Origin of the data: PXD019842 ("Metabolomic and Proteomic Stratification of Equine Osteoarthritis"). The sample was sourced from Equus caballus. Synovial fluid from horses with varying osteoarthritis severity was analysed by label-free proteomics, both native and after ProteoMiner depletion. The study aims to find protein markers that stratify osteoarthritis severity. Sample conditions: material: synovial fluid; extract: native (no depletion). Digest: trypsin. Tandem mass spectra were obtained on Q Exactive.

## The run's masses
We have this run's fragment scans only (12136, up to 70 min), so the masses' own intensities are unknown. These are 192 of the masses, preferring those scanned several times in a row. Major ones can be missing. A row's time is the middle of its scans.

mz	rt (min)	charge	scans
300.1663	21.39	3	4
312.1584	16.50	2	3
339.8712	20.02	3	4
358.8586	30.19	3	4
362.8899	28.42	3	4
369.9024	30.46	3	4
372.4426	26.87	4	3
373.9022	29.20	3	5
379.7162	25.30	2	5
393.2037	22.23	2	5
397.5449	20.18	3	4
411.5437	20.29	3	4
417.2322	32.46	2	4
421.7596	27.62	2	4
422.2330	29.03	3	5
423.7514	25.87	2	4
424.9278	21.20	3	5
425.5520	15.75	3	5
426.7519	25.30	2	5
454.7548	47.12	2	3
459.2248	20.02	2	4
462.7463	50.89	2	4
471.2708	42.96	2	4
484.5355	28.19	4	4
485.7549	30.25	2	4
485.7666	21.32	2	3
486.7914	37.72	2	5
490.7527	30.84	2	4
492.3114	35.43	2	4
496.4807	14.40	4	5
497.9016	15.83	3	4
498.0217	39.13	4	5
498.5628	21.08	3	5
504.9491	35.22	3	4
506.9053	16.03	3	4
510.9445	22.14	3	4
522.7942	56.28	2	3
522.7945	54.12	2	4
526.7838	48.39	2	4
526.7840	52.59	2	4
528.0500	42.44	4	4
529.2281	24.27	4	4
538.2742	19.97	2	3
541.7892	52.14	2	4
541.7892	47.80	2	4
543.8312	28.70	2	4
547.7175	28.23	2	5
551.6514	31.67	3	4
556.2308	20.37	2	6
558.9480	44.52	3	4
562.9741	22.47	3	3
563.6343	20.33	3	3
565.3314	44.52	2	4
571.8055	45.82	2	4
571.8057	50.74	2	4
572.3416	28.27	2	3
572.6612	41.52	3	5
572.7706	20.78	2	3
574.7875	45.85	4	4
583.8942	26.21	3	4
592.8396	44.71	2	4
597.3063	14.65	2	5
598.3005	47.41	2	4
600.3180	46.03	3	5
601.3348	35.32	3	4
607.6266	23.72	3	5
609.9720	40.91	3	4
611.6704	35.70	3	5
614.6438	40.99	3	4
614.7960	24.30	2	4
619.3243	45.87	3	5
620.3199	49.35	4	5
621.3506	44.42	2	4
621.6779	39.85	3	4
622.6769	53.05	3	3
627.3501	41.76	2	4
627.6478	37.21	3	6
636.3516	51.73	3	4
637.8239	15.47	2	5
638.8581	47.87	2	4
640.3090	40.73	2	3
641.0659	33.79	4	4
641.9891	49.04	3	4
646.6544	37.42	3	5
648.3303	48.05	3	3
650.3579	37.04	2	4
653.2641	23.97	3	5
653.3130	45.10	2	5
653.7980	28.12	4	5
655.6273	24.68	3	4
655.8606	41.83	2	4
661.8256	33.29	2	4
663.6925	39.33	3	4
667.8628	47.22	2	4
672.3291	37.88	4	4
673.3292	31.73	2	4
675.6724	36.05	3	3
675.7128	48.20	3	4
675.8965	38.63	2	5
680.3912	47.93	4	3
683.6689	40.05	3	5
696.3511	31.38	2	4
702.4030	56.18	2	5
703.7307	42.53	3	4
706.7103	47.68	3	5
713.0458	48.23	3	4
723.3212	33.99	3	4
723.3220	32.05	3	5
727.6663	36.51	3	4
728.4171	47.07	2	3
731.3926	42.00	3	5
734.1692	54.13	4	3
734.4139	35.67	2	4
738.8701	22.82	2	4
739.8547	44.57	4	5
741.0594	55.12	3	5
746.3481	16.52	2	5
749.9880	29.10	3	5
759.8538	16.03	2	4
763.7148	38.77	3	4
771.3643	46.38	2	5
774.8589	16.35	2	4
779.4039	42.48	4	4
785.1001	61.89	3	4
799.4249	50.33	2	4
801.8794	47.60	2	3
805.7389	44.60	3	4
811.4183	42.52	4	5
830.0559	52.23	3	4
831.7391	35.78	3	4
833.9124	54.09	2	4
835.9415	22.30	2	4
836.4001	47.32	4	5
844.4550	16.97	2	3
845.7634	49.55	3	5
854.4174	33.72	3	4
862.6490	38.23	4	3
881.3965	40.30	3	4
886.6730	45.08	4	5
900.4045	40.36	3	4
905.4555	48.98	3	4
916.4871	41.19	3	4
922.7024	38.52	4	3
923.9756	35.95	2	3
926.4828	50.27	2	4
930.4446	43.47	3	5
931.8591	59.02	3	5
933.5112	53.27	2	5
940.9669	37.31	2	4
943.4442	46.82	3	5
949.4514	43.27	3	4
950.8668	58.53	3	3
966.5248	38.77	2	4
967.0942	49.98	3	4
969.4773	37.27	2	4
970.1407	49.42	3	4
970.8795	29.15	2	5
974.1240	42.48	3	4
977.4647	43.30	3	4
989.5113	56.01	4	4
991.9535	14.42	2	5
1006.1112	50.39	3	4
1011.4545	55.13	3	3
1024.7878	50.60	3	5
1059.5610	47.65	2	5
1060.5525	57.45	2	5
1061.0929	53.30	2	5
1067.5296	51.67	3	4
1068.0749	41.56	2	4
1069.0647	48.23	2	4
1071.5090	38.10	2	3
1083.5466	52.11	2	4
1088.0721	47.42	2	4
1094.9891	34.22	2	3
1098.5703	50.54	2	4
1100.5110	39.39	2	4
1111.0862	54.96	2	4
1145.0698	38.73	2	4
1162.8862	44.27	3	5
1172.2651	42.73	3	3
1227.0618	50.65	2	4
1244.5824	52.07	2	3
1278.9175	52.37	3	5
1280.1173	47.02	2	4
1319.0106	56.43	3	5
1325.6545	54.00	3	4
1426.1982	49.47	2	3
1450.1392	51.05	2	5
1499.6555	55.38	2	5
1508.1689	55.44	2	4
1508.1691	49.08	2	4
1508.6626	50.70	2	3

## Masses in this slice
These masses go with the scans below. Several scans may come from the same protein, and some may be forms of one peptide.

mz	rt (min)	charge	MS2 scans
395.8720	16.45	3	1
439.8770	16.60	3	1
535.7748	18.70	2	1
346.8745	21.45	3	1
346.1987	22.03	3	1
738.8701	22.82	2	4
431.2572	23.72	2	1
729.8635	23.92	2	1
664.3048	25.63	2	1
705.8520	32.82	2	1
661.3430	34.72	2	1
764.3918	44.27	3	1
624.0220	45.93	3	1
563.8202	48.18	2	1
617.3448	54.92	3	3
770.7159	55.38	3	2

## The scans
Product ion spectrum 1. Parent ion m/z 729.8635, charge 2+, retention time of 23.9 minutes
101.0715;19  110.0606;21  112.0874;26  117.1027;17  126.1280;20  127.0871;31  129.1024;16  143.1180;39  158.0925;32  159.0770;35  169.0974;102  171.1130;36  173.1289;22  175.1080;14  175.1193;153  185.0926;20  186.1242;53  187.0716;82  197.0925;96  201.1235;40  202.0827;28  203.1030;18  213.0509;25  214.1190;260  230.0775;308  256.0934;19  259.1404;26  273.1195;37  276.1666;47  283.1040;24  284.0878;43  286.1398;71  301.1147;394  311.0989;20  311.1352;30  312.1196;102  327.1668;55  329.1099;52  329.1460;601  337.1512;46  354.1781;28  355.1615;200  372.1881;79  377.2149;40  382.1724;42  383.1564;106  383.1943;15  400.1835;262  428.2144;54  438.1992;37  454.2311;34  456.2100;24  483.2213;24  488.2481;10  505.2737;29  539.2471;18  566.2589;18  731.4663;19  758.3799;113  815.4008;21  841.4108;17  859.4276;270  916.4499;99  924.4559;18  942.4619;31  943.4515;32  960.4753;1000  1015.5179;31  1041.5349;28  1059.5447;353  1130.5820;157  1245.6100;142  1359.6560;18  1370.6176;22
Fragment annotation: 175.1193 [y1]; 276.1666 [y2]; 377.2149 [y3]; 505.2737 [y4]; 758.3799 [y7]; 859.4276 [y8]; 960.4753 [y9]; 1059.5447 [y10]; 1130.5820 [y11]; 1245.6100 [y12]; 1359.6560 [y13]; 214.1190 [b2]; 329.1460 [b3]; 400.1835 [b4]; 158.0925 [y1-NH3]; 259.1404 [y2-NH3]; 488.2481 [y4-NH3]; 841.4108 [y8-H2O]; 942.4619 [y9-H2O]; 943.4515 [y9-NH3]; 1041.5349 [y10-H2O]; 197.0925 [b2-NH3]; 311.1352 [b3-H2O]; 312.1196 [b3-NH3]; 382.1724 [b4-H2O]; 383.1564 [b4-NH3]; 186.1242 [a2]; 372.1881 [a4]; 143.1180 [int. AV-CO]; 159.0770 [int. DA-CO]; 171.1130 [int. AV]; 173.1289 [int. VT-CO]; 175.1080 [int. TT-CO]; 185.0926 [int. TT-H2O]; 187.0716 [int. DA]; 201.1235 [int. VT]; 202.0827 [int. ND-CO]; 203.1030 [int. TT]; 230.0775 [int. ND]; 256.0934 [int. TD[Dehydrated]G]; 286.1398 [int. DAV]; 301.1147 [int. NDA]; 355.1615 [int. TD[Dehydrated]GV]; 101.0715 [Imm-Q]; 112.0874 [Imm-R-NH3]
Top candidate: VNDAVTTD[Dehydrated]GVQTTR, probability 0.85

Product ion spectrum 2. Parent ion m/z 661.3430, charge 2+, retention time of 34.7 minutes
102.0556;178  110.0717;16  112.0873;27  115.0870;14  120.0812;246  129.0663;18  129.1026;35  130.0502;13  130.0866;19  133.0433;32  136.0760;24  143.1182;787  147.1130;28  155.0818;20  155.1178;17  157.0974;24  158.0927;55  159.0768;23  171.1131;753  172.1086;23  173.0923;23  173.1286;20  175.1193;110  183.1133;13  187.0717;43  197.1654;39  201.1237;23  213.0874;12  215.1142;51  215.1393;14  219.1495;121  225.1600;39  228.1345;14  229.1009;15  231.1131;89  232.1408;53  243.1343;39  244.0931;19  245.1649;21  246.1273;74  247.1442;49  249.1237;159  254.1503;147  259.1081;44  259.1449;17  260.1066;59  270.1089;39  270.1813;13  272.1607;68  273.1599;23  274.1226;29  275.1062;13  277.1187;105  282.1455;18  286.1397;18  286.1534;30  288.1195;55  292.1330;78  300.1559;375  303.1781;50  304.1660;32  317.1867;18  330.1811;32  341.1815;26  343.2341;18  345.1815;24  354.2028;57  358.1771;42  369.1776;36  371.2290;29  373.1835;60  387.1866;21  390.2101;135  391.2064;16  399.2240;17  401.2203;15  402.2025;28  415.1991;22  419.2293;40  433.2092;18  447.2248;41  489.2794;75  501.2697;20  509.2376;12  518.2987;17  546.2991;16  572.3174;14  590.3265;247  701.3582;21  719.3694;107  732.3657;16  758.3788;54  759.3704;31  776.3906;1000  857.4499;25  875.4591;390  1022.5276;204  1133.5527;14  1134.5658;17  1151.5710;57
Fragment annotation: 175.1193 [y1]; 303.1781 [y2]; 390.2101 [y3]; 590.3265 [y5]; 719.3694 [y6]; 243.1343 [b2]; 732.3657 [b6]; 158.0927 [y1-NH3]; 286.1534 [y2-NH3]; 373.1835 [y3-NH3]; 572.3174 [y5-H2O]; 701.3582 [y6-H2O]; 215.1393 [a2]; 102.0556 [Imm-E]; 112.0873 [Imm-R-NH3]
Top candidate: IEMTKELSSQR, probability 0.30

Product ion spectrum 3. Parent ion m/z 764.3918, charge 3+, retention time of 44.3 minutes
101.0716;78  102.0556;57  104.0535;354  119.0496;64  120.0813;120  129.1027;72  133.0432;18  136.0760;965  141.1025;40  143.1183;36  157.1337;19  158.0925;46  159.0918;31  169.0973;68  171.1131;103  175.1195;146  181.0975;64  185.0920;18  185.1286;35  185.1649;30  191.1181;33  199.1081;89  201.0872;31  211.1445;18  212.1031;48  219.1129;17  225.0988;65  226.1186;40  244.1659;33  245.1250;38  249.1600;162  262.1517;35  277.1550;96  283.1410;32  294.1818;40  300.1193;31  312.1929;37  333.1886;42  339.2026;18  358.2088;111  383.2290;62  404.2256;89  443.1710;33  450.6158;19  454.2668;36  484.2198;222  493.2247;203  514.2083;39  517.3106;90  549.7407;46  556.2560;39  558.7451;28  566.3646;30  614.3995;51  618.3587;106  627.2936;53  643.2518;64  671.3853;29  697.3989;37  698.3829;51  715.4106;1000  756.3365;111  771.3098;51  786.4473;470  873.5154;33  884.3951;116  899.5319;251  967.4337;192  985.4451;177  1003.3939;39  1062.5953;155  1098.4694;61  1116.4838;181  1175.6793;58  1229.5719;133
Fragment annotation: 175.1195 [y1]; 262.1517 [y2]; 333.1886 [y3]; 404.2256 [y4]; 517.3106 [y5]; 618.3587 [y6]; 715.4106 [y7]; 358.2088 [y7²⁺]; 786.4473 [y8]; 899.5319 [y9]; 1062.5953 [y10]; 1175.6793 [y11]; 211.1445 [b2]; 339.2026 [b3]; 556.2560 [b5]; 627.2936 [b6]; 756.3365 [b7]; 884.3951 [b8]; 985.4451 [b9]; 1116.4838 [b10]; 1229.5719 [b11]; 158.0925 [y1-NH3]; 245.1250 [y2-NH3]; 697.3989 [y7-H2O]; 698.3829 [y7-NH3]; 967.4337 [b9-H2O]; 1098.4694 [b10-H2O]; 141.1025 [int. AP-CO]; 157.1337 [int. LA-CO]; 169.0973 [int. AP]; 171.1131 [int. PT-CO]; 181.0975 [int. PT-H2O]; 185.1286 [int. LA]; 199.1081 [int. PT]; 201.0872 [int. AE]; 226.1186 [int. PQ]; 249.1600 [int. LY-CO]; 277.1550 [int. LY]; 283.1410 [int. PQG]; 294.1818 [int. PTL-H2O]; 312.1929 [int. PTL]; 383.2290 [int. LAPT]; 443.1710 [int. PQGC[Carbamidomethyl]]; 454.2668 [int. PTLAA]; 514.2083 [int. PQGC[Carbamidomethyl]A]; 643.2518 [int. PQGC[Carbamidomethyl]AE]; 101.0716 [Imm-Q]; 102.0556 [Imm-E]; 104.0535 [Imm-M]; 133.0432 [Imm-C(cam)]; 136.0760 [Imm-Y]
Top candidate: LPQGC[Carbamidomethyl]AEQTMLYLAPTLAASR, probability 0.99

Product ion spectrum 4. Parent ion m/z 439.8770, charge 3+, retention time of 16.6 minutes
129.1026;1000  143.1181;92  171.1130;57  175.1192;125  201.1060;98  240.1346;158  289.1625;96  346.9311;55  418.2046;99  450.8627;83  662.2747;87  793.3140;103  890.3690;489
Fragment annotation: 175.1192 [y1]; 289.1625 [y2]; 418.2046 [y3]; 662.2747 [y5]; 793.3140 [y6]; 890.3690 [y7]; 171.1130 [b2]; 143.1181 [a2]
Top candidate: VAEKPMEN[Deamidated]ENR, probability 0.95

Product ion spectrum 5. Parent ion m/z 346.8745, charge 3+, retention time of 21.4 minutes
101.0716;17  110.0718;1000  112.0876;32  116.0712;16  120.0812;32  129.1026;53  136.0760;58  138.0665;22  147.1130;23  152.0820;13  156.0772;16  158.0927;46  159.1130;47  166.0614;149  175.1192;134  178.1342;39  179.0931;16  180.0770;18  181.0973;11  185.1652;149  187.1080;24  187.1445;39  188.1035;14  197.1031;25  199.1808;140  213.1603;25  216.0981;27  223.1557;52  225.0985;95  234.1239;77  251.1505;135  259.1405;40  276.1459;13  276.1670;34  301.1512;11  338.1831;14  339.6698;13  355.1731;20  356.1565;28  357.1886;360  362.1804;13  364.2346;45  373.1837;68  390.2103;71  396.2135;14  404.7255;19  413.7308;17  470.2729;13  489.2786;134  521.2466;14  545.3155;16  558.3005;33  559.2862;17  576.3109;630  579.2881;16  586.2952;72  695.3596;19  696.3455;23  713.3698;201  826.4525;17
Fragment annotation: 175.1192 [y1]; 276.1670 [y2]; 390.2103 [y3]; 489.2786 [y4]; 576.3109 [y5]; 713.3698 [y6]; 357.1886 [y6²⁺]; 826.4525 [y7]; 413.7308 [y7²⁺]; 470.2729 [y8²⁺]; 213.1603 [b2]; 158.0927 [y1-NH3]; 259.1405 [y2-NH3]; 373.1837 [y3-NH3]; 558.3005 [y5-H2O]; 559.2862 [y5-NH3]; 695.3596 [y6-H2O]; 696.3455 [y6-NH3]; 404.7255 [y7-H2O²⁺]; 185.1652 [a2]; 159.1130 [int. SV-CO]; 187.1080 [int. SV]; 188.1035 [int. NT-CO]; 197.1031 [int. HS-CO]; 216.0981 [int. NT]; 223.1557 [int. IH-CO]; 225.0985 [int. HS]; 251.1505 [int. IH]; 301.1512 [int. SVN]; 338.1831 [int. IHS]; 364.2346 [int. LIH]; 110.0718 [Imm-H]; 112.0876 [Imm-R-NH3]
Top candidate: VLIHSVNTR, probability 0.75

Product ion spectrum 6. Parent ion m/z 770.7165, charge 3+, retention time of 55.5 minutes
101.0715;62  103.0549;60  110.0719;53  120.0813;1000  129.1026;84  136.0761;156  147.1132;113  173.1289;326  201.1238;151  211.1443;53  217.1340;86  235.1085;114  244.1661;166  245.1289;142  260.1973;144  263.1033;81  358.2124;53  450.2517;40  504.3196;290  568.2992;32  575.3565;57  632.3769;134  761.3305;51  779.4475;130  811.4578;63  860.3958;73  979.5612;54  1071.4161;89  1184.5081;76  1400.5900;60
Fragment annotation: 147.1132 [y1]; 260.1973 [y2]; 504.3196 [y4]; 575.3565 [y5]; 632.3769 [y6]; 779.4475 [y7]; 979.5612 [y9]; 201.1238 [b2]; 1071.4161 [b9]; 1184.5081 [b10]; 129.1026 [y1-H2O]; 1400.5900 [b12-H2O]; 173.1289 [a2]; 217.1340 [int. PF-CO]; 235.1085 [int. FS]; 245.1289 [int. PF]; 358.2124 [int. PFL]; 110.0719 [Imm-H]; 120.0813 [Imm-F]
Top candidate: TVMWDHGDELFSLFGAPFLK, probability 0.99

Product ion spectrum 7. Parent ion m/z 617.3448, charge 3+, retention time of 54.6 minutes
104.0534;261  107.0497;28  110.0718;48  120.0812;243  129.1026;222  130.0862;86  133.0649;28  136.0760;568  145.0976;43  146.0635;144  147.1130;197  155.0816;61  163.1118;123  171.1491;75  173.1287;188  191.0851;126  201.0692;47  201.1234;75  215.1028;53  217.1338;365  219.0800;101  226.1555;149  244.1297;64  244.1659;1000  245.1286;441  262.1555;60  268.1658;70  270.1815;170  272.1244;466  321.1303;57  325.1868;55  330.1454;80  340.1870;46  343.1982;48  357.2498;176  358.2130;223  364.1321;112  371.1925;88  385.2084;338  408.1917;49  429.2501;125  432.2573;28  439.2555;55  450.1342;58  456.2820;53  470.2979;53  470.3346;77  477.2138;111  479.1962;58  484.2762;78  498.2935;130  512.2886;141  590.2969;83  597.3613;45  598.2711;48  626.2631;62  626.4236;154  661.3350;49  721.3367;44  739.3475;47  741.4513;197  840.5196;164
Fragment annotation: 147.1130 [y1]; 244.1659 [y2]; 357.2498 [y3]; 470.3346 [y4]; 626.4236 [y6]; 741.4513 [y7]; 840.5196 [y8]; 470.2979 [y9²⁺]; 219.0800 [b2]; 479.1962 [b4]; 626.2631 [b5]; 739.3475 [b6]; 129.1026 [y1-H2O]; 130.0862 [y1-NH3]; 226.1555 [y2-H2O]; 201.0692 [b2-H2O]; 364.1321 [b3-H2O]; 721.3367 [b6-H2O]; 191.0851 [a2]; 598.2711 [a5]; 173.1287 [int. TV-CO]; 201.1234 [int. TV]; 215.1028 [int. VD]; 217.1338 [int. PF-CO]; 245.1286 [int. PF]; 270.1815 [int. GVL]; 272.1244 [int. VDG]; 358.2130 [int. PFL]; 371.1925 [int. VVDG]; 385.2084 [int. DGVL]; 408.1917 [int. YPF]; 429.2501 [int. PFLA]; 104.0534 [Imm-M]; 120.0812 [Imm-F]; 136.0760 [Imm-Y]
Top candidate: MSYPFLATVVDGVLLPK, probability 0.99

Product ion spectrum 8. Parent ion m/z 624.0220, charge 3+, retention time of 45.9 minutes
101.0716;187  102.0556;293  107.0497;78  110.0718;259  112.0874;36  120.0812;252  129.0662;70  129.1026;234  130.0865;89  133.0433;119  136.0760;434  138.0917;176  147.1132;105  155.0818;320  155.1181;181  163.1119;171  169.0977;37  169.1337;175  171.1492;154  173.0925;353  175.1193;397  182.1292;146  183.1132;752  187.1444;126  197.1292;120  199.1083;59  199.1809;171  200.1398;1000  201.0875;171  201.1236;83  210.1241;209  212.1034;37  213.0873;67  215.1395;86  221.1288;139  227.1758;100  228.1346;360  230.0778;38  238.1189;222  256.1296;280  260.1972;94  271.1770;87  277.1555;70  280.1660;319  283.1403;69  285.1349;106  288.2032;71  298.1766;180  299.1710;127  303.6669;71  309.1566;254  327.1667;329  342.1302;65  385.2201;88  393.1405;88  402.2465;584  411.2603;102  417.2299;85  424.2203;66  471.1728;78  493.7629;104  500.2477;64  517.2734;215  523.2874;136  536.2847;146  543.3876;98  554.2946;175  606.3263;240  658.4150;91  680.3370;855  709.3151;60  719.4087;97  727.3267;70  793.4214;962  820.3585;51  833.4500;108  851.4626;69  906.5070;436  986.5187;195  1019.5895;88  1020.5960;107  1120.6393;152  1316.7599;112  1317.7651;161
Fragment annotation: no assignments
Top candidate: none found

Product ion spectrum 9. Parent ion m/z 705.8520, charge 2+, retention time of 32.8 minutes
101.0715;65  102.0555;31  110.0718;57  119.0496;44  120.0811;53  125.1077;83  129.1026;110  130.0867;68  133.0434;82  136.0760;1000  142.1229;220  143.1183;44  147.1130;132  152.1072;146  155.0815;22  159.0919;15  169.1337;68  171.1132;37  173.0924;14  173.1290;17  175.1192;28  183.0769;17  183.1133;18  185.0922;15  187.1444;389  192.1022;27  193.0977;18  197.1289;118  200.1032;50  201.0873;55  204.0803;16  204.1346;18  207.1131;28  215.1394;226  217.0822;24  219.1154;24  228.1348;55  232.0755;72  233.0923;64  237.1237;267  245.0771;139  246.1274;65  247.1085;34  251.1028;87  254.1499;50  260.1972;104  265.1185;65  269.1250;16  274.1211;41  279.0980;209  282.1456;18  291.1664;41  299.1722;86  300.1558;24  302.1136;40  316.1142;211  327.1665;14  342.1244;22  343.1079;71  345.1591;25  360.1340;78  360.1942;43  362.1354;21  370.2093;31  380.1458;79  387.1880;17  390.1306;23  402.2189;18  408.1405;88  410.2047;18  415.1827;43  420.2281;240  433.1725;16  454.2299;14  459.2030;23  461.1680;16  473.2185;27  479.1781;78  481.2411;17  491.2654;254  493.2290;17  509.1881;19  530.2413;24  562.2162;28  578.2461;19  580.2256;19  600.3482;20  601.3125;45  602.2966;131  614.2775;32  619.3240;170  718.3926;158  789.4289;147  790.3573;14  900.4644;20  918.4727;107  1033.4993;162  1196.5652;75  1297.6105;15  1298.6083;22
Fragment annotation: 147.1130 [y1]; 260.1972 [y2]; 420.2281 [y3]; 491.2654 [y4]; 619.3240 [y5]; 718.3926 [y6]; 789.4289 [y7]; 918.4727 [y8]; 1033.4993 [y9]; 1196.5652 [y10]; 1297.6105 [y11]; 215.1394 [b2]; 493.2290 [b4]; 129.1026 [y1-H2O]; 130.0867 [y1-NH3]; 402.2189 [y3-H2O]; 602.2966 [y5-NH3]; 900.4644 [y8-H2O]; 197.1289 [b2-H2O]; 360.1942 [b3-H2O]; 187.1444 [a2]; 143.1183 [int. AV-CO]; 171.1132 [int. AV]; 173.0924 [int. EA-CO]; 183.0769 [int. EA-H2O]; 200.1032 [int. QA]; 201.0873 [int. EA]; 204.0803 [int. AC[Carbamidomethyl]-CO]; 217.0822 [int. DE-CO]; 228.1348 [int. VQ]; 232.0755 [int. AC[Carbamidomethyl]]; 237.1237 [int. TY-CO]; 245.0771 [int. DE]; 246.1274 [int. C[Carbamidomethyl]L-CO]; 247.1085 [int. TY-H2O]; 251.1028 [int. YD-CO]; 265.1185 [int. TY]; 274.1211 [int. C[Carbamidomethyl]L]; 279.0980 [int. YD]; 282.1456 [int. EAV-H2O]; 299.1722 [int. AVQ]; 300.1558 [int. EAV]; 316.1142 [int. DEA]; 345.1591 [int. AC[Carbamidomethyl]L]; 360.1340 [int. QAC[Carbamidomethyl]]; 362.1354 [int. TYD-H2O]; 370.2093 [int. AVQA]; 380.1458 [int. TYD]; 390.1306 [int. YDE-H2O]; 408.1405 [int. YDE]; 415.1827 [int. DEAV]; 459.2030 [int. VQAC[Carbamidomethyl]]; 473.2185 [int. QAC[Carbamidomethyl]L]; 479.1781 [int. YDEA]; 509.1881 [int. TYDE]; 101.0715 [Imm-Q]; 102.0555 [Imm-E]; 133.0434 [Imm-C(cam)]; 136.0760 [Imm-Y]; 1298.6083 [y11 iso1]
Top candidate: LTYDEAVQAC[Carbamidomethyl]LK, probability 0.99

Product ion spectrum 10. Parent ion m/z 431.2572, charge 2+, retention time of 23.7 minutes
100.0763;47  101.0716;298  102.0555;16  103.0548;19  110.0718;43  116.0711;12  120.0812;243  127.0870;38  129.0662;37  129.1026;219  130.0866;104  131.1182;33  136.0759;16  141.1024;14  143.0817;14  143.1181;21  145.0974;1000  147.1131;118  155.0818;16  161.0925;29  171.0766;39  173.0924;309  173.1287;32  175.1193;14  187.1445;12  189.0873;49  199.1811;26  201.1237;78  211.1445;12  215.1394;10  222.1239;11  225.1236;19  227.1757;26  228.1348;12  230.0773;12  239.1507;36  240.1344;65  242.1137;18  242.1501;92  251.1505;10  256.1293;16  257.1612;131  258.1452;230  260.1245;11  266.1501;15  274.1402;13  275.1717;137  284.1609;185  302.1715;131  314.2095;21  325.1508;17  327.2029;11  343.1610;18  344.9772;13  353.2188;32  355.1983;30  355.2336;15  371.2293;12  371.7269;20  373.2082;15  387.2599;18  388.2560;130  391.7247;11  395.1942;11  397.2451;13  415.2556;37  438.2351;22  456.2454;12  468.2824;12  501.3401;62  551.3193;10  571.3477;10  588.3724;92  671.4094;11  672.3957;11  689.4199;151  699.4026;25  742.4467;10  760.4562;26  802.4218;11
Fragment annotation: 147.1131 [y1]; 275.1717 [y2]; 388.2560 [y3]; 501.3401 [y4]; 588.3724 [y5]; 689.4199 [y6]; 760.4562 [y7]; 173.0924 [b2]; 274.1402 [b3]; 129.1026 [y1-H2O]; 130.0866 [y1-NH3]; 257.1612 [y2-H2O]; 258.1452 [y2-NH3]; 371.2293 [y3-NH3]; 571.3477 [y5-NH3]; 671.4094 [y6-H2O]; 672.3957 [y6-NH3]; 742.4467 [y7-H2O]; 371.7269 [y7-H2O²⁺]; 155.0818 [b2-H2O]; 256.1293 [b3-H2O]; 343.1610 [b4-H2O]; 456.2454 [b5-H2O]; 145.0974 [a2]; 161.0925 [int. TS-CO]; 171.0766 [int. TS-H2O]; 173.1287 [int. SL-CO]; 189.0873 [int. TS]; 199.1811 [int. LL-CO]; 201.1237 [int. SL]; 227.1757 [int. LL]; 242.1137 [int. ATS-H2O]; 242.1501 [int. LQ]; 260.1245 [int. ATS]; 284.1609 [int. TSL-H2O]; 302.1715 [int. TSL]; 314.2095 [int. SLL]; 355.2336 [int. LLQ]; 373.2082 [int. ATSL]; 415.2556 [int. TSLL]; 101.0716 [Imm-Q]
Top candidate: TATSLLQK, probability 0.99

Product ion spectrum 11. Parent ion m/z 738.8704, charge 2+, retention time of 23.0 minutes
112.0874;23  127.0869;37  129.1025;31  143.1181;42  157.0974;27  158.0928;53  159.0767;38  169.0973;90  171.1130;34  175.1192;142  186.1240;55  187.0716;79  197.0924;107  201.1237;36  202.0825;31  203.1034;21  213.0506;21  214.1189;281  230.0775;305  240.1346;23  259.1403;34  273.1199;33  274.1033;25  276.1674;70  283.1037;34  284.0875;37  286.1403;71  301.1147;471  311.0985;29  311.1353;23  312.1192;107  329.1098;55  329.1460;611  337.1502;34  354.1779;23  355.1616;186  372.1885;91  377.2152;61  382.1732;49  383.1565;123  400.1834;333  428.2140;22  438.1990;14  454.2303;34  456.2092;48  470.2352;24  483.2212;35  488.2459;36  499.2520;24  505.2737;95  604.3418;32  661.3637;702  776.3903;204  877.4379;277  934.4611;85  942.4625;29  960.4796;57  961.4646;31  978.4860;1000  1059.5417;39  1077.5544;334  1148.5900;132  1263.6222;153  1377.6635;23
Relative to scan 1, the neutral mass is about 18.01 Da heavier. Shared peaks include scan 1's b2, b3, b4, y1, y2, y3 and y4. Shifted by that mass: scan 1's y7 to 776.3903, y8 to 877.4379, y9 to 978.4860, y10 to 1077.5544, y11 to 1148.5900.
Fragment annotation: 175.1192 [y1]; 276.1674 [y2]; 377.2152 [y3]; 505.2737 [y4]; 604.3418 [y5]; 661.3637 [y6]; 776.3903 [y7]; 877.4379 [y8]; 978.4860 [y9]; 1077.5544 [y10]; 1148.5900 [y11]; 1263.6222 [y12]; 1377.6635 [y13]; 214.1189 [b2]; 329.1460 [b3]; 400.1834 [b4]; 499.2520 [b5]; 158.0928 [y1-NH3]; 259.1403 [y2-NH3]; 488.2459 [y4-NH3]; 960.4796 [y9-H2O]; 961.4646 [y9-NH3]; 1059.5417 [y10-H2O]; 197.0924 [b2-NH3]; 311.1353 [b3-H2O]; 312.1192 [b3-NH3]; 382.1732 [b4-H2O]; 383.1565 [b4-NH3]; 186.1240 [a2]; 372.1885 [a4]; 129.1025 [int. GV-CO]; 143.1181 [int. AV-CO]; 157.0974 [int. GV]; 159.0767 [int. DA-CO]; 171.1130 [int. AV]; 187.0716 [int. DA]; 201.1237 [int. VT]; 202.0825 [int. ND-CO]; 203.1034 [int. TT]; 230.0775 [int. ND]; 274.1033 [int. TDG]; 286.1403 [int. DAV]; 301.1147 [int. NDA]; 112.0874 [Imm-R-NH3]
Top candidate: VNDAVTTDGVQTTR, probability 0.99

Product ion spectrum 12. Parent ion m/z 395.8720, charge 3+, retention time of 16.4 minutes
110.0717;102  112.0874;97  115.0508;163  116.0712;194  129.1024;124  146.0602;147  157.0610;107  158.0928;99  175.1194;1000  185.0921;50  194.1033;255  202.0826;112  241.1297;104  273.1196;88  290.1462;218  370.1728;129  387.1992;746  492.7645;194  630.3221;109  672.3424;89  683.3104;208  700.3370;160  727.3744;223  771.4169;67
Fragment annotation: 175.1194 [y1]; 290.1462 [y2]; 387.1992 [y3]; 194.1033 [y3²⁺]; 630.3221 [y6]; 700.3370 [b7]; 158.0928 [y1-NH3]; 273.1196 [y2-NH3]; 370.1728 [y3-NH3]; 241.1297 [b4-H2O²⁺]; 683.3104 [b7-NH3]; 672.3424 [a7]; 202.0826 [int. GSG]; 112.0874 [Imm-R-NH3]
Top candidate: VNERGSGVPDR, probability 0.99

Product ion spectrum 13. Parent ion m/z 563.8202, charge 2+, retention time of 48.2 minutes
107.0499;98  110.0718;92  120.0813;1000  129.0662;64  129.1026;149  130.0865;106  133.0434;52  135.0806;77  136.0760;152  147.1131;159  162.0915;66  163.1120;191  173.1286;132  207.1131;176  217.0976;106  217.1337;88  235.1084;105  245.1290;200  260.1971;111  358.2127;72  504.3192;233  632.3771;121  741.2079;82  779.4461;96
Compared with scan 6, this peptide measures about 1183.50 Da lighter. The peaks in common include scan 6's y1, y2, y4, y6 and y7.
Fragment annotation: 147.1131 [y1]; 260.1971 [y2]; 504.3192 [y4]; 632.3771 [y6]; 779.4461 [y7]; 235.1084 [b2]; 129.1026 [y1-H2O]; 130.0865 [y1-NH3]; 217.0976 [b2-H2O]; 207.1131 [a2]; 129.0662 [int. GA]; 217.1337 [int. PF-CO]; 245.1290 [int. PF]; 358.2127 [int. PFL]; 120.0813 [Imm-F]
Top candidate: FSLFGAPFLK, probability 0.99

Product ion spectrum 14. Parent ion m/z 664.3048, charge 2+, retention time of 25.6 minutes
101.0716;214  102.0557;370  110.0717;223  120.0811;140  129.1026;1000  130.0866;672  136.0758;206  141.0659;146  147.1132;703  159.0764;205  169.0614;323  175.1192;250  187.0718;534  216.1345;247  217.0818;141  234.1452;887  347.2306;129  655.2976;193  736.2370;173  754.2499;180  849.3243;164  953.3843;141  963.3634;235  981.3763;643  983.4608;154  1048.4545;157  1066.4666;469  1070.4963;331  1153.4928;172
Fragment annotation: 147.1132 [y1]; 234.1452 [y2]; 347.2306 [y3]; 983.4608 [y8]; 1070.4963 [y9]; 187.0718 [b2]; 754.2499 [b7]; 981.3763 [b9]; 129.1026 [y1-H2O]; 130.0866 [y1-NH3]; 216.1345 [y2-H2O]; 169.0614 [b2-H2O]; 736.2370 [b7-H2O]; 849.3243 [b8-H2O]; 963.3634 [b9-H2O]; 102.0557 [a1]; 159.0764 [a2]; 953.3843 [a9]; 655.2976 [parent-H2O²⁺]
Top candidate: EGASEEEINLSK and a sodium ion in place of a proton (+21.982 Da), position not fixed by the fragments, probability 0.90

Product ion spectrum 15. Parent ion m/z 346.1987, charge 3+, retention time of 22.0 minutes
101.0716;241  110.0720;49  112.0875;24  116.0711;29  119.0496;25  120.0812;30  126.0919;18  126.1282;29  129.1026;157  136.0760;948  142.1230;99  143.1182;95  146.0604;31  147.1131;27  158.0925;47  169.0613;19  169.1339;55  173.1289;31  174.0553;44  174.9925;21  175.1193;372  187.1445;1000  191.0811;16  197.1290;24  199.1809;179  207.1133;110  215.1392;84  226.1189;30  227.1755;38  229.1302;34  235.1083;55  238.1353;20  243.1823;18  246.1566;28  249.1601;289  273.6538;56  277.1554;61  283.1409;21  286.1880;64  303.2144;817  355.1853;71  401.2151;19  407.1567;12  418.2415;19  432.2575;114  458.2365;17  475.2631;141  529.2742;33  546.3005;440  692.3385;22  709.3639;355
Fragment annotation: 175.1193 [y1]; 303.2144 [y2]; 418.2415 [y3]; 546.3005 [y5]; 273.6538 [y5²⁺]; 709.3639 [y6]; 355.1853 [y6²⁺]; 215.1392 [b2]; 158.0925 [y1-NH3]; 286.1880 [y2-NH3]; 401.2151 [y3-NH3]; 529.2742 [y5-NH3]; 692.3385 [y6-NH3]; 197.1290 [b2-H2O]; 187.1445 [a2]; 199.1809 [int. LI-CO]; 227.1755 [int. LI]; 249.1601 [int. IY-CO]; 277.1554 [int. IY]; 407.1567 [int. YGAN[Deamidated]]; 112.0875 [Imm-R-NH3]; 136.0760 [Imm-Y]
Top candidate: TLIYGAN[Deamidated]KR, probability 0.55; alternatively TLIYAGN[Deamidated]KR, probability 0.45
The order of two neighbouring residues is in doubt.

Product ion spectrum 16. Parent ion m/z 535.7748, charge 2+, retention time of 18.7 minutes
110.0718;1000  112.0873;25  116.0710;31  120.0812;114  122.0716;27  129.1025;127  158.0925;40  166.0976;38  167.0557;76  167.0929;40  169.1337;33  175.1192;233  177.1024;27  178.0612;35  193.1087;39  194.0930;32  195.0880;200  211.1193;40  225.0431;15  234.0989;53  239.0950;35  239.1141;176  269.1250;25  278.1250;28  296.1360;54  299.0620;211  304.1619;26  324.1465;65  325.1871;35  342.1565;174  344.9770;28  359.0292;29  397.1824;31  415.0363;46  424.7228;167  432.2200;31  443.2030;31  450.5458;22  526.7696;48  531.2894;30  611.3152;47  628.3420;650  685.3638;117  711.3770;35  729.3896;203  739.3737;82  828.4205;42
Fragment annotation: 175.1192 [y1]; 304.1619 [y2]; 432.2200 [y3]; 531.2894 [y4]; 628.3420 [y5]; 729.3896 [y6]; 342.1565 [b3]; 443.2030 [b4]; 158.0925 [y1-NH3]; 611.3152 [y5-NH3]; 711.3770 [y6-H2O]; 424.7228 [y7-H2O²⁺]; 324.1465 [b3-H2O]; 177.1024 [a2]; 526.7696 [parent-H2O²⁺]; 167.0929 [int. GH-CO]; 195.0880 [int. GH]; 211.1193 [int. HT-CO]; 239.1141 [int. HT]; 278.1250 [int. GHT-H2O]; 296.1360 [int. GHT]; 325.1871 [int. PVQ]; 110.0718 [Imm-H]; 112.0873 [Imm-R-NH3]; 120.0812 [Imm-F]
Top candidate: FGHTPVQER, probability 0.99

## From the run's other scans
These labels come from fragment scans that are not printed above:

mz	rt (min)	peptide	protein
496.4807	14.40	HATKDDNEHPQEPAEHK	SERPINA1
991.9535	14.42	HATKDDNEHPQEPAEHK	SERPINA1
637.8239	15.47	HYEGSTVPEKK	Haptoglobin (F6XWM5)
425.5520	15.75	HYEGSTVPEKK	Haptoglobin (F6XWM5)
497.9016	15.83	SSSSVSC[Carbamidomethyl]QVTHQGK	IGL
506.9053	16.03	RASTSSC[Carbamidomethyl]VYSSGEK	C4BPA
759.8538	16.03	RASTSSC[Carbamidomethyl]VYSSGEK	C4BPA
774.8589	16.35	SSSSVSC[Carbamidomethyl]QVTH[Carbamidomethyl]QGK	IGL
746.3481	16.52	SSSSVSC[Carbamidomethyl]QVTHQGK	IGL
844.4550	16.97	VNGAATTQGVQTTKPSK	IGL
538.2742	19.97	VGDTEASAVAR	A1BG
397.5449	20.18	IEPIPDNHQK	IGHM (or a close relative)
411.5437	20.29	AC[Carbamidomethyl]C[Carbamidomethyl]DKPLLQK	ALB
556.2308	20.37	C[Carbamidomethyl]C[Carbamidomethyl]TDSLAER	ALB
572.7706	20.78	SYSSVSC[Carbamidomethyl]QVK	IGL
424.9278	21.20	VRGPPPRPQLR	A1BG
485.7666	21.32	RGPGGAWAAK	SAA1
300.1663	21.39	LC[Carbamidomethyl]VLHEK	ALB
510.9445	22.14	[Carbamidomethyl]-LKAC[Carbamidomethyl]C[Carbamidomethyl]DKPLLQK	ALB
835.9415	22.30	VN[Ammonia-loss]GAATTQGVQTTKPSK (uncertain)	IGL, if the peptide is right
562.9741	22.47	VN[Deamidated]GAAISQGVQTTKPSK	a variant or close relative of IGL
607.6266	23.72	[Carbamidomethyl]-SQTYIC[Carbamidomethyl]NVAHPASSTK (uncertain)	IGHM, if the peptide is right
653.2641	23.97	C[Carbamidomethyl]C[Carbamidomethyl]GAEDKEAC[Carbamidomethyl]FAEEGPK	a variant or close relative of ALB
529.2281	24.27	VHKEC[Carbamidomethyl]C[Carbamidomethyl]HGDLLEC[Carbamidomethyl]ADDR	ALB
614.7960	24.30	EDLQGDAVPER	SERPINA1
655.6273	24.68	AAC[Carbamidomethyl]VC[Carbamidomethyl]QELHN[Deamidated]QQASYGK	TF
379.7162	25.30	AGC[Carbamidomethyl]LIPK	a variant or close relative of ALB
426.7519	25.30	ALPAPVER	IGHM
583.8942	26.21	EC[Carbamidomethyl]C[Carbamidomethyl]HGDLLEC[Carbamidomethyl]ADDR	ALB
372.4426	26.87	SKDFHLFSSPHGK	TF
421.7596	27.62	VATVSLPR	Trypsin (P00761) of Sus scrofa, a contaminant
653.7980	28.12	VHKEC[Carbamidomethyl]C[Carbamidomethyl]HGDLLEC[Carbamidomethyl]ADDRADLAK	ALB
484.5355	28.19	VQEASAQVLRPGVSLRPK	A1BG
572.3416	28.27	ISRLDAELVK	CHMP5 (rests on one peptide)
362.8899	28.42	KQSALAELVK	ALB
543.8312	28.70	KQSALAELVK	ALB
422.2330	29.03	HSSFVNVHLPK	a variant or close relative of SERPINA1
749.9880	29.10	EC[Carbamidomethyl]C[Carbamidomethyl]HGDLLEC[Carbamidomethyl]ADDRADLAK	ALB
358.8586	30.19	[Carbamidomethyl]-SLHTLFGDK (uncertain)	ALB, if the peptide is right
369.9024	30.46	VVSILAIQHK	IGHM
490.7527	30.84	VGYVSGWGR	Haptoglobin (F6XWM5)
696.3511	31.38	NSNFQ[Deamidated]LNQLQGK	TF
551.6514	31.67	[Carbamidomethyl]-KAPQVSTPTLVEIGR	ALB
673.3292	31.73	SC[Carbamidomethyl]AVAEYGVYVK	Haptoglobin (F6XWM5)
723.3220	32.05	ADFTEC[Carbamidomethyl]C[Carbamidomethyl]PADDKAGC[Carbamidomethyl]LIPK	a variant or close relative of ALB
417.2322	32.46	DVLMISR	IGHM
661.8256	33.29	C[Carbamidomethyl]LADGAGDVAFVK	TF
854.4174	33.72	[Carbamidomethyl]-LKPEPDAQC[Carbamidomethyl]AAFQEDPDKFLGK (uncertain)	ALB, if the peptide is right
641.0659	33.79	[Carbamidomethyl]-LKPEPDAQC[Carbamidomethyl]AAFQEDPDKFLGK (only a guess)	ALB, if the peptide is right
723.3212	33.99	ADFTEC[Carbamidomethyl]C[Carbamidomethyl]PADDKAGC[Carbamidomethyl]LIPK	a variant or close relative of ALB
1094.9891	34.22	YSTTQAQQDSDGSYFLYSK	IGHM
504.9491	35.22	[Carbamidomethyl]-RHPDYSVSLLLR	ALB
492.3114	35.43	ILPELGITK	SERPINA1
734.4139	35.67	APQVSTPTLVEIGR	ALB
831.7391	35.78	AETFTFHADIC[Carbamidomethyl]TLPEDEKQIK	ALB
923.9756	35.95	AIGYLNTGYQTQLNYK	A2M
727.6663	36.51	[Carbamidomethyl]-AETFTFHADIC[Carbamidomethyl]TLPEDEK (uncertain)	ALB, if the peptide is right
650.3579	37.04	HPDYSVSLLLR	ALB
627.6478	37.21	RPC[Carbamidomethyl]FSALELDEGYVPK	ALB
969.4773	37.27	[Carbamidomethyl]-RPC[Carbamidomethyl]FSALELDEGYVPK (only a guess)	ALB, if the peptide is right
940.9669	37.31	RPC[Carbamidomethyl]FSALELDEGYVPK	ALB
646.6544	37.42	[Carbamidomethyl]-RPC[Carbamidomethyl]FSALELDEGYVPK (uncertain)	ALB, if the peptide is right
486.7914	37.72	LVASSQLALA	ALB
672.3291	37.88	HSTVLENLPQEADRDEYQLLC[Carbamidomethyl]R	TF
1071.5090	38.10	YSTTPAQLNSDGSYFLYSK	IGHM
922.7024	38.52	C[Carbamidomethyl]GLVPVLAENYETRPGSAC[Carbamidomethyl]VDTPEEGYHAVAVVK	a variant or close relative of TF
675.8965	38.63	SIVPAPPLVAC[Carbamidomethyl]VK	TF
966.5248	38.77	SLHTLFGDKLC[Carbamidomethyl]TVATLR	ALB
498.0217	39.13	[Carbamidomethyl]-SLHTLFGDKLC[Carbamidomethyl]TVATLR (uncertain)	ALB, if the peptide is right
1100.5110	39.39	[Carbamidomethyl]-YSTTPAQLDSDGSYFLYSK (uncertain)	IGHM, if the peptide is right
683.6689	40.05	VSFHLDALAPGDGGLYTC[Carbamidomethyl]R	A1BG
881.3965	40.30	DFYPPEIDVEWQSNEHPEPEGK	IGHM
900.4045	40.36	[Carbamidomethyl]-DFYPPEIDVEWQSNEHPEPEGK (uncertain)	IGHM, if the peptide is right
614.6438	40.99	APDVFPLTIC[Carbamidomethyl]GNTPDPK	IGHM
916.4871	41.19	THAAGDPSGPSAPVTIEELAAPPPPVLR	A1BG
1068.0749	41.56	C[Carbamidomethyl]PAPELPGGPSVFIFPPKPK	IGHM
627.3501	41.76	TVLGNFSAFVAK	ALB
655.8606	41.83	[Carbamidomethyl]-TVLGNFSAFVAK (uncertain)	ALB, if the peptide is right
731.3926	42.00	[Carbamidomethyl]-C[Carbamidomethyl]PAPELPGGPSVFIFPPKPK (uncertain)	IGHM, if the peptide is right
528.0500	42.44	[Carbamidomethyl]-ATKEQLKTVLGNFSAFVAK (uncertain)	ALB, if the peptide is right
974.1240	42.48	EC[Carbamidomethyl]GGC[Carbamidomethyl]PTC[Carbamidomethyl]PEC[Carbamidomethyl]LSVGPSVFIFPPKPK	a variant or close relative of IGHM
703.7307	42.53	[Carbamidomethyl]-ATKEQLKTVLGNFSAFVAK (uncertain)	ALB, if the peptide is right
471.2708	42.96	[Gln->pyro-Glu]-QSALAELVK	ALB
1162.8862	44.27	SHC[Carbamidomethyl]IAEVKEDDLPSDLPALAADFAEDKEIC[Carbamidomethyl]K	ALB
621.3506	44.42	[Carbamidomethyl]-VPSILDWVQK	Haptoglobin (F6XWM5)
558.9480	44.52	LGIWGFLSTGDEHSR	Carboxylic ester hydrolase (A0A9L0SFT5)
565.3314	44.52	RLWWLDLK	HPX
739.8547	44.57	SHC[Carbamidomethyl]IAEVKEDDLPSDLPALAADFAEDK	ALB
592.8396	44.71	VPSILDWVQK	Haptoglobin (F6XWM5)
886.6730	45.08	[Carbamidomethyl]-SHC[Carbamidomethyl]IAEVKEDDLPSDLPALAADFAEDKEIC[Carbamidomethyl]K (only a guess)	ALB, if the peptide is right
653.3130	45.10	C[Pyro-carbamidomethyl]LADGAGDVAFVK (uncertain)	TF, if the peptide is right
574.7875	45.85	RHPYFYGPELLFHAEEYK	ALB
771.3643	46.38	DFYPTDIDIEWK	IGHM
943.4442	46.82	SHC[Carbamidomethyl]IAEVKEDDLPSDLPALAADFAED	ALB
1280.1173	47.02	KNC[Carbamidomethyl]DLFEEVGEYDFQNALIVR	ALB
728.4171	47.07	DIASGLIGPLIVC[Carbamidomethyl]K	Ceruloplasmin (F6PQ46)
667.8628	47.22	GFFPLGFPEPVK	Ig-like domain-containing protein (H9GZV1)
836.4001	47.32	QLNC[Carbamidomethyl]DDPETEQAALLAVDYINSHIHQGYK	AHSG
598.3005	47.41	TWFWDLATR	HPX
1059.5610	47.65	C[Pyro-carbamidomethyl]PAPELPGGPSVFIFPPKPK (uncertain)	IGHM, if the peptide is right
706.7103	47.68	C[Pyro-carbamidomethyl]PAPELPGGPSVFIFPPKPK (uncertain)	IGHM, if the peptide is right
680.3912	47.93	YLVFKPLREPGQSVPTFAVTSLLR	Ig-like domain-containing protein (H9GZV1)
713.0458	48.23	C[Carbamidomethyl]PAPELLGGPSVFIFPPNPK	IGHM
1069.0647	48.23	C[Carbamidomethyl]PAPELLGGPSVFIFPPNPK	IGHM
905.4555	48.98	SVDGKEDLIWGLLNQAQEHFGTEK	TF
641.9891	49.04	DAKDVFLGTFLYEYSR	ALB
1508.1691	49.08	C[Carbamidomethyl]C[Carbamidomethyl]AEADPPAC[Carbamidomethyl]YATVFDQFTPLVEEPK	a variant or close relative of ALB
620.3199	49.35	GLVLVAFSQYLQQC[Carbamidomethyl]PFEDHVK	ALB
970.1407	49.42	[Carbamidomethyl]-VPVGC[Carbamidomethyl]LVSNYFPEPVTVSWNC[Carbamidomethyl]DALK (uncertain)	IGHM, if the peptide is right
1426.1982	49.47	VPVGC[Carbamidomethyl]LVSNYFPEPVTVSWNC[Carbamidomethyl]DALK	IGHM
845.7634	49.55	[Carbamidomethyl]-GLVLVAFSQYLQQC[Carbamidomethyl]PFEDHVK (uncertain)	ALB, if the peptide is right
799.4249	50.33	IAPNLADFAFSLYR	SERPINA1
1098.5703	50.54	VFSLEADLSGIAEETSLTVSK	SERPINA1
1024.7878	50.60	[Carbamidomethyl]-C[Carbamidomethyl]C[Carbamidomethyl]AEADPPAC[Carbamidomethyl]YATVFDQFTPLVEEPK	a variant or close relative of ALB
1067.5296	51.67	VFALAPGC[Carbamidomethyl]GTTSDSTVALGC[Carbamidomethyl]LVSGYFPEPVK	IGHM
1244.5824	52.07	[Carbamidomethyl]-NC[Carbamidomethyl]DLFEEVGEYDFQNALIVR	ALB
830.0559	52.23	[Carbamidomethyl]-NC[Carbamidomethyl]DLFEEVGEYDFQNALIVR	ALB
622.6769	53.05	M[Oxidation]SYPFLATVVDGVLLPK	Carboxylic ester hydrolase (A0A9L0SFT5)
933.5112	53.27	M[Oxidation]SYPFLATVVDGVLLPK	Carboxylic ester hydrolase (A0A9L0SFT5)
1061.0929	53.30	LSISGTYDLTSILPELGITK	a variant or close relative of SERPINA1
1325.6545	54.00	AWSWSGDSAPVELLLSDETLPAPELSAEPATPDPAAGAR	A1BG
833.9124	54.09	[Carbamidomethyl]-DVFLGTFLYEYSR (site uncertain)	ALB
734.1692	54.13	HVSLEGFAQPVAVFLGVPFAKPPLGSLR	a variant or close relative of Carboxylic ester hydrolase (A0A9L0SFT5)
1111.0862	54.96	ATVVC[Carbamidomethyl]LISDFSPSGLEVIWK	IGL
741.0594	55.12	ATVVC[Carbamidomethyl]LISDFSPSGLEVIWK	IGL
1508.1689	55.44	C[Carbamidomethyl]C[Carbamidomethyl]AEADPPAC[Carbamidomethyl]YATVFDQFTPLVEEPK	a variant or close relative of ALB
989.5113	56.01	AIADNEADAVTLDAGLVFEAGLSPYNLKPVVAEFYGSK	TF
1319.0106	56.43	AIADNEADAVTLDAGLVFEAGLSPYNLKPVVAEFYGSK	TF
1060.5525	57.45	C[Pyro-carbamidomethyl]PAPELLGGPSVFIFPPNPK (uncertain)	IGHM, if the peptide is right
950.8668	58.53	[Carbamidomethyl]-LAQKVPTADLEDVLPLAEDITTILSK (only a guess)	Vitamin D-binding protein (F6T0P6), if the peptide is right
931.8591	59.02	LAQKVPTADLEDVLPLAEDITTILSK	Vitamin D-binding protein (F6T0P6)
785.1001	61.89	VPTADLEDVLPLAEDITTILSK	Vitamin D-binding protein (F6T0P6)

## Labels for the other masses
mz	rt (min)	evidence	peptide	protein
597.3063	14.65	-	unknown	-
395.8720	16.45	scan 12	VNERGSGVPDR	a variant or close relative of IGL
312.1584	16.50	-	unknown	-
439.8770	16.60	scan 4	VAEKPMEN[Deamidated]ENR	ITIH4
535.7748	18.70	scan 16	FGHTPVQER	VNN1
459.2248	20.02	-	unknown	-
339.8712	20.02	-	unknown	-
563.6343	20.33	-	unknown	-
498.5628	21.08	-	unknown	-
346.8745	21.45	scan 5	VLIHSVNTR (uncertain)	-
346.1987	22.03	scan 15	TLIYGAN[Deamidated]KR (uncertain)	a variant or close relative of IGL, if the peptide is right
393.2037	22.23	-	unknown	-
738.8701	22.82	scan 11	VNDAVTTDGVQTTR	IGL
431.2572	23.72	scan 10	TATSLLQK	Carboxylic ester hydrolase (A0A9L0SFT5)
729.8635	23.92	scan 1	VNDAVTTD[Dehydrated]GVQTTR	IGL
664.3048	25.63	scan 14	EGASEEEINLSK, carrying a sodium ion in place of a proton (+21.982 Da) at an undetermined site	Carboxylic ester hydrolase (A0A9L0SFT5)
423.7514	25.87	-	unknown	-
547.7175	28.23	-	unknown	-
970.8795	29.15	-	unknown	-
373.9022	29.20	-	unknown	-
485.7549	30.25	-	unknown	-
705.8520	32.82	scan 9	LTYDEAVQAC[Carbamidomethyl]LK	HAPLN1
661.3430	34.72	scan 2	IEMTKELSSQR (only a guess)	-
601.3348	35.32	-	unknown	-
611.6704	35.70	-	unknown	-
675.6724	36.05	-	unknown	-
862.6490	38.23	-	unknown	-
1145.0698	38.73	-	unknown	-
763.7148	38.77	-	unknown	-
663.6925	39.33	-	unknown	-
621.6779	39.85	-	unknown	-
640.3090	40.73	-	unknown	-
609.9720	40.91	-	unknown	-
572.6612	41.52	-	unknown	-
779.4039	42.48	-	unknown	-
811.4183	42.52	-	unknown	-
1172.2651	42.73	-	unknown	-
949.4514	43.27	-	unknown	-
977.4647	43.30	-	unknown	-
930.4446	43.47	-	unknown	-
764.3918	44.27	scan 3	LPQGC[Carbamidomethyl]AEQTMLYLAPTLAASR	C4a anaphylatoxin (A0A9L0R7H5)
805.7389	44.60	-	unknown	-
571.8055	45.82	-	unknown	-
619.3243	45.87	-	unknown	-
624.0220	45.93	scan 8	unknown	-
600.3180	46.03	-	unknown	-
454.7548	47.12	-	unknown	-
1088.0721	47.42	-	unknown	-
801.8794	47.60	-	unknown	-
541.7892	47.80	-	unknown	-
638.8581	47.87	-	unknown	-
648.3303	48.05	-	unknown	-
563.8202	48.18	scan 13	FSLFGAPFLK	Carboxylic ester hydrolase (A0A9L0SFT5)
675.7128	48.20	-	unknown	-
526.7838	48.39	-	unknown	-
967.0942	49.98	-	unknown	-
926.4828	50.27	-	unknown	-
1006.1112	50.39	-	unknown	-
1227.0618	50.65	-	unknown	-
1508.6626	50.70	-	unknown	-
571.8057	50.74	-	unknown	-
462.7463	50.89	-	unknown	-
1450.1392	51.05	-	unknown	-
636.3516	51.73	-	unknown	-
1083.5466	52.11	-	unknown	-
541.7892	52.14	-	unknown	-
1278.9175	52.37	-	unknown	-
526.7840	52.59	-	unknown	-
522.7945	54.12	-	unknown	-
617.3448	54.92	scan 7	MSYPFLATVVDGVLLPK	Carboxylic ester hydrolase (A0A9L0SFT5)
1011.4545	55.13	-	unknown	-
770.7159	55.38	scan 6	TVMWDHGDELFSLFGAPFLK	Carboxylic ester hydrolase (A0A9L0SFT5)
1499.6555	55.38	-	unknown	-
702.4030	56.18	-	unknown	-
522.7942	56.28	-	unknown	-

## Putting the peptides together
- Scans 1, 11 and 12: 2 peptides of Immmunoglobulin lambda light chain variable region (IGL, A0A0A1E6K4) or of its close relatives. Scan 15 may belong here too.
- Scans 6, 7, 10, 13 and 14: 5 peptides of Carboxylic ester hydrolase (LOC100050685, A0A9L0SFT5). These scans cover residues 301-317, 363-370 and 449-480 of its 550 residues.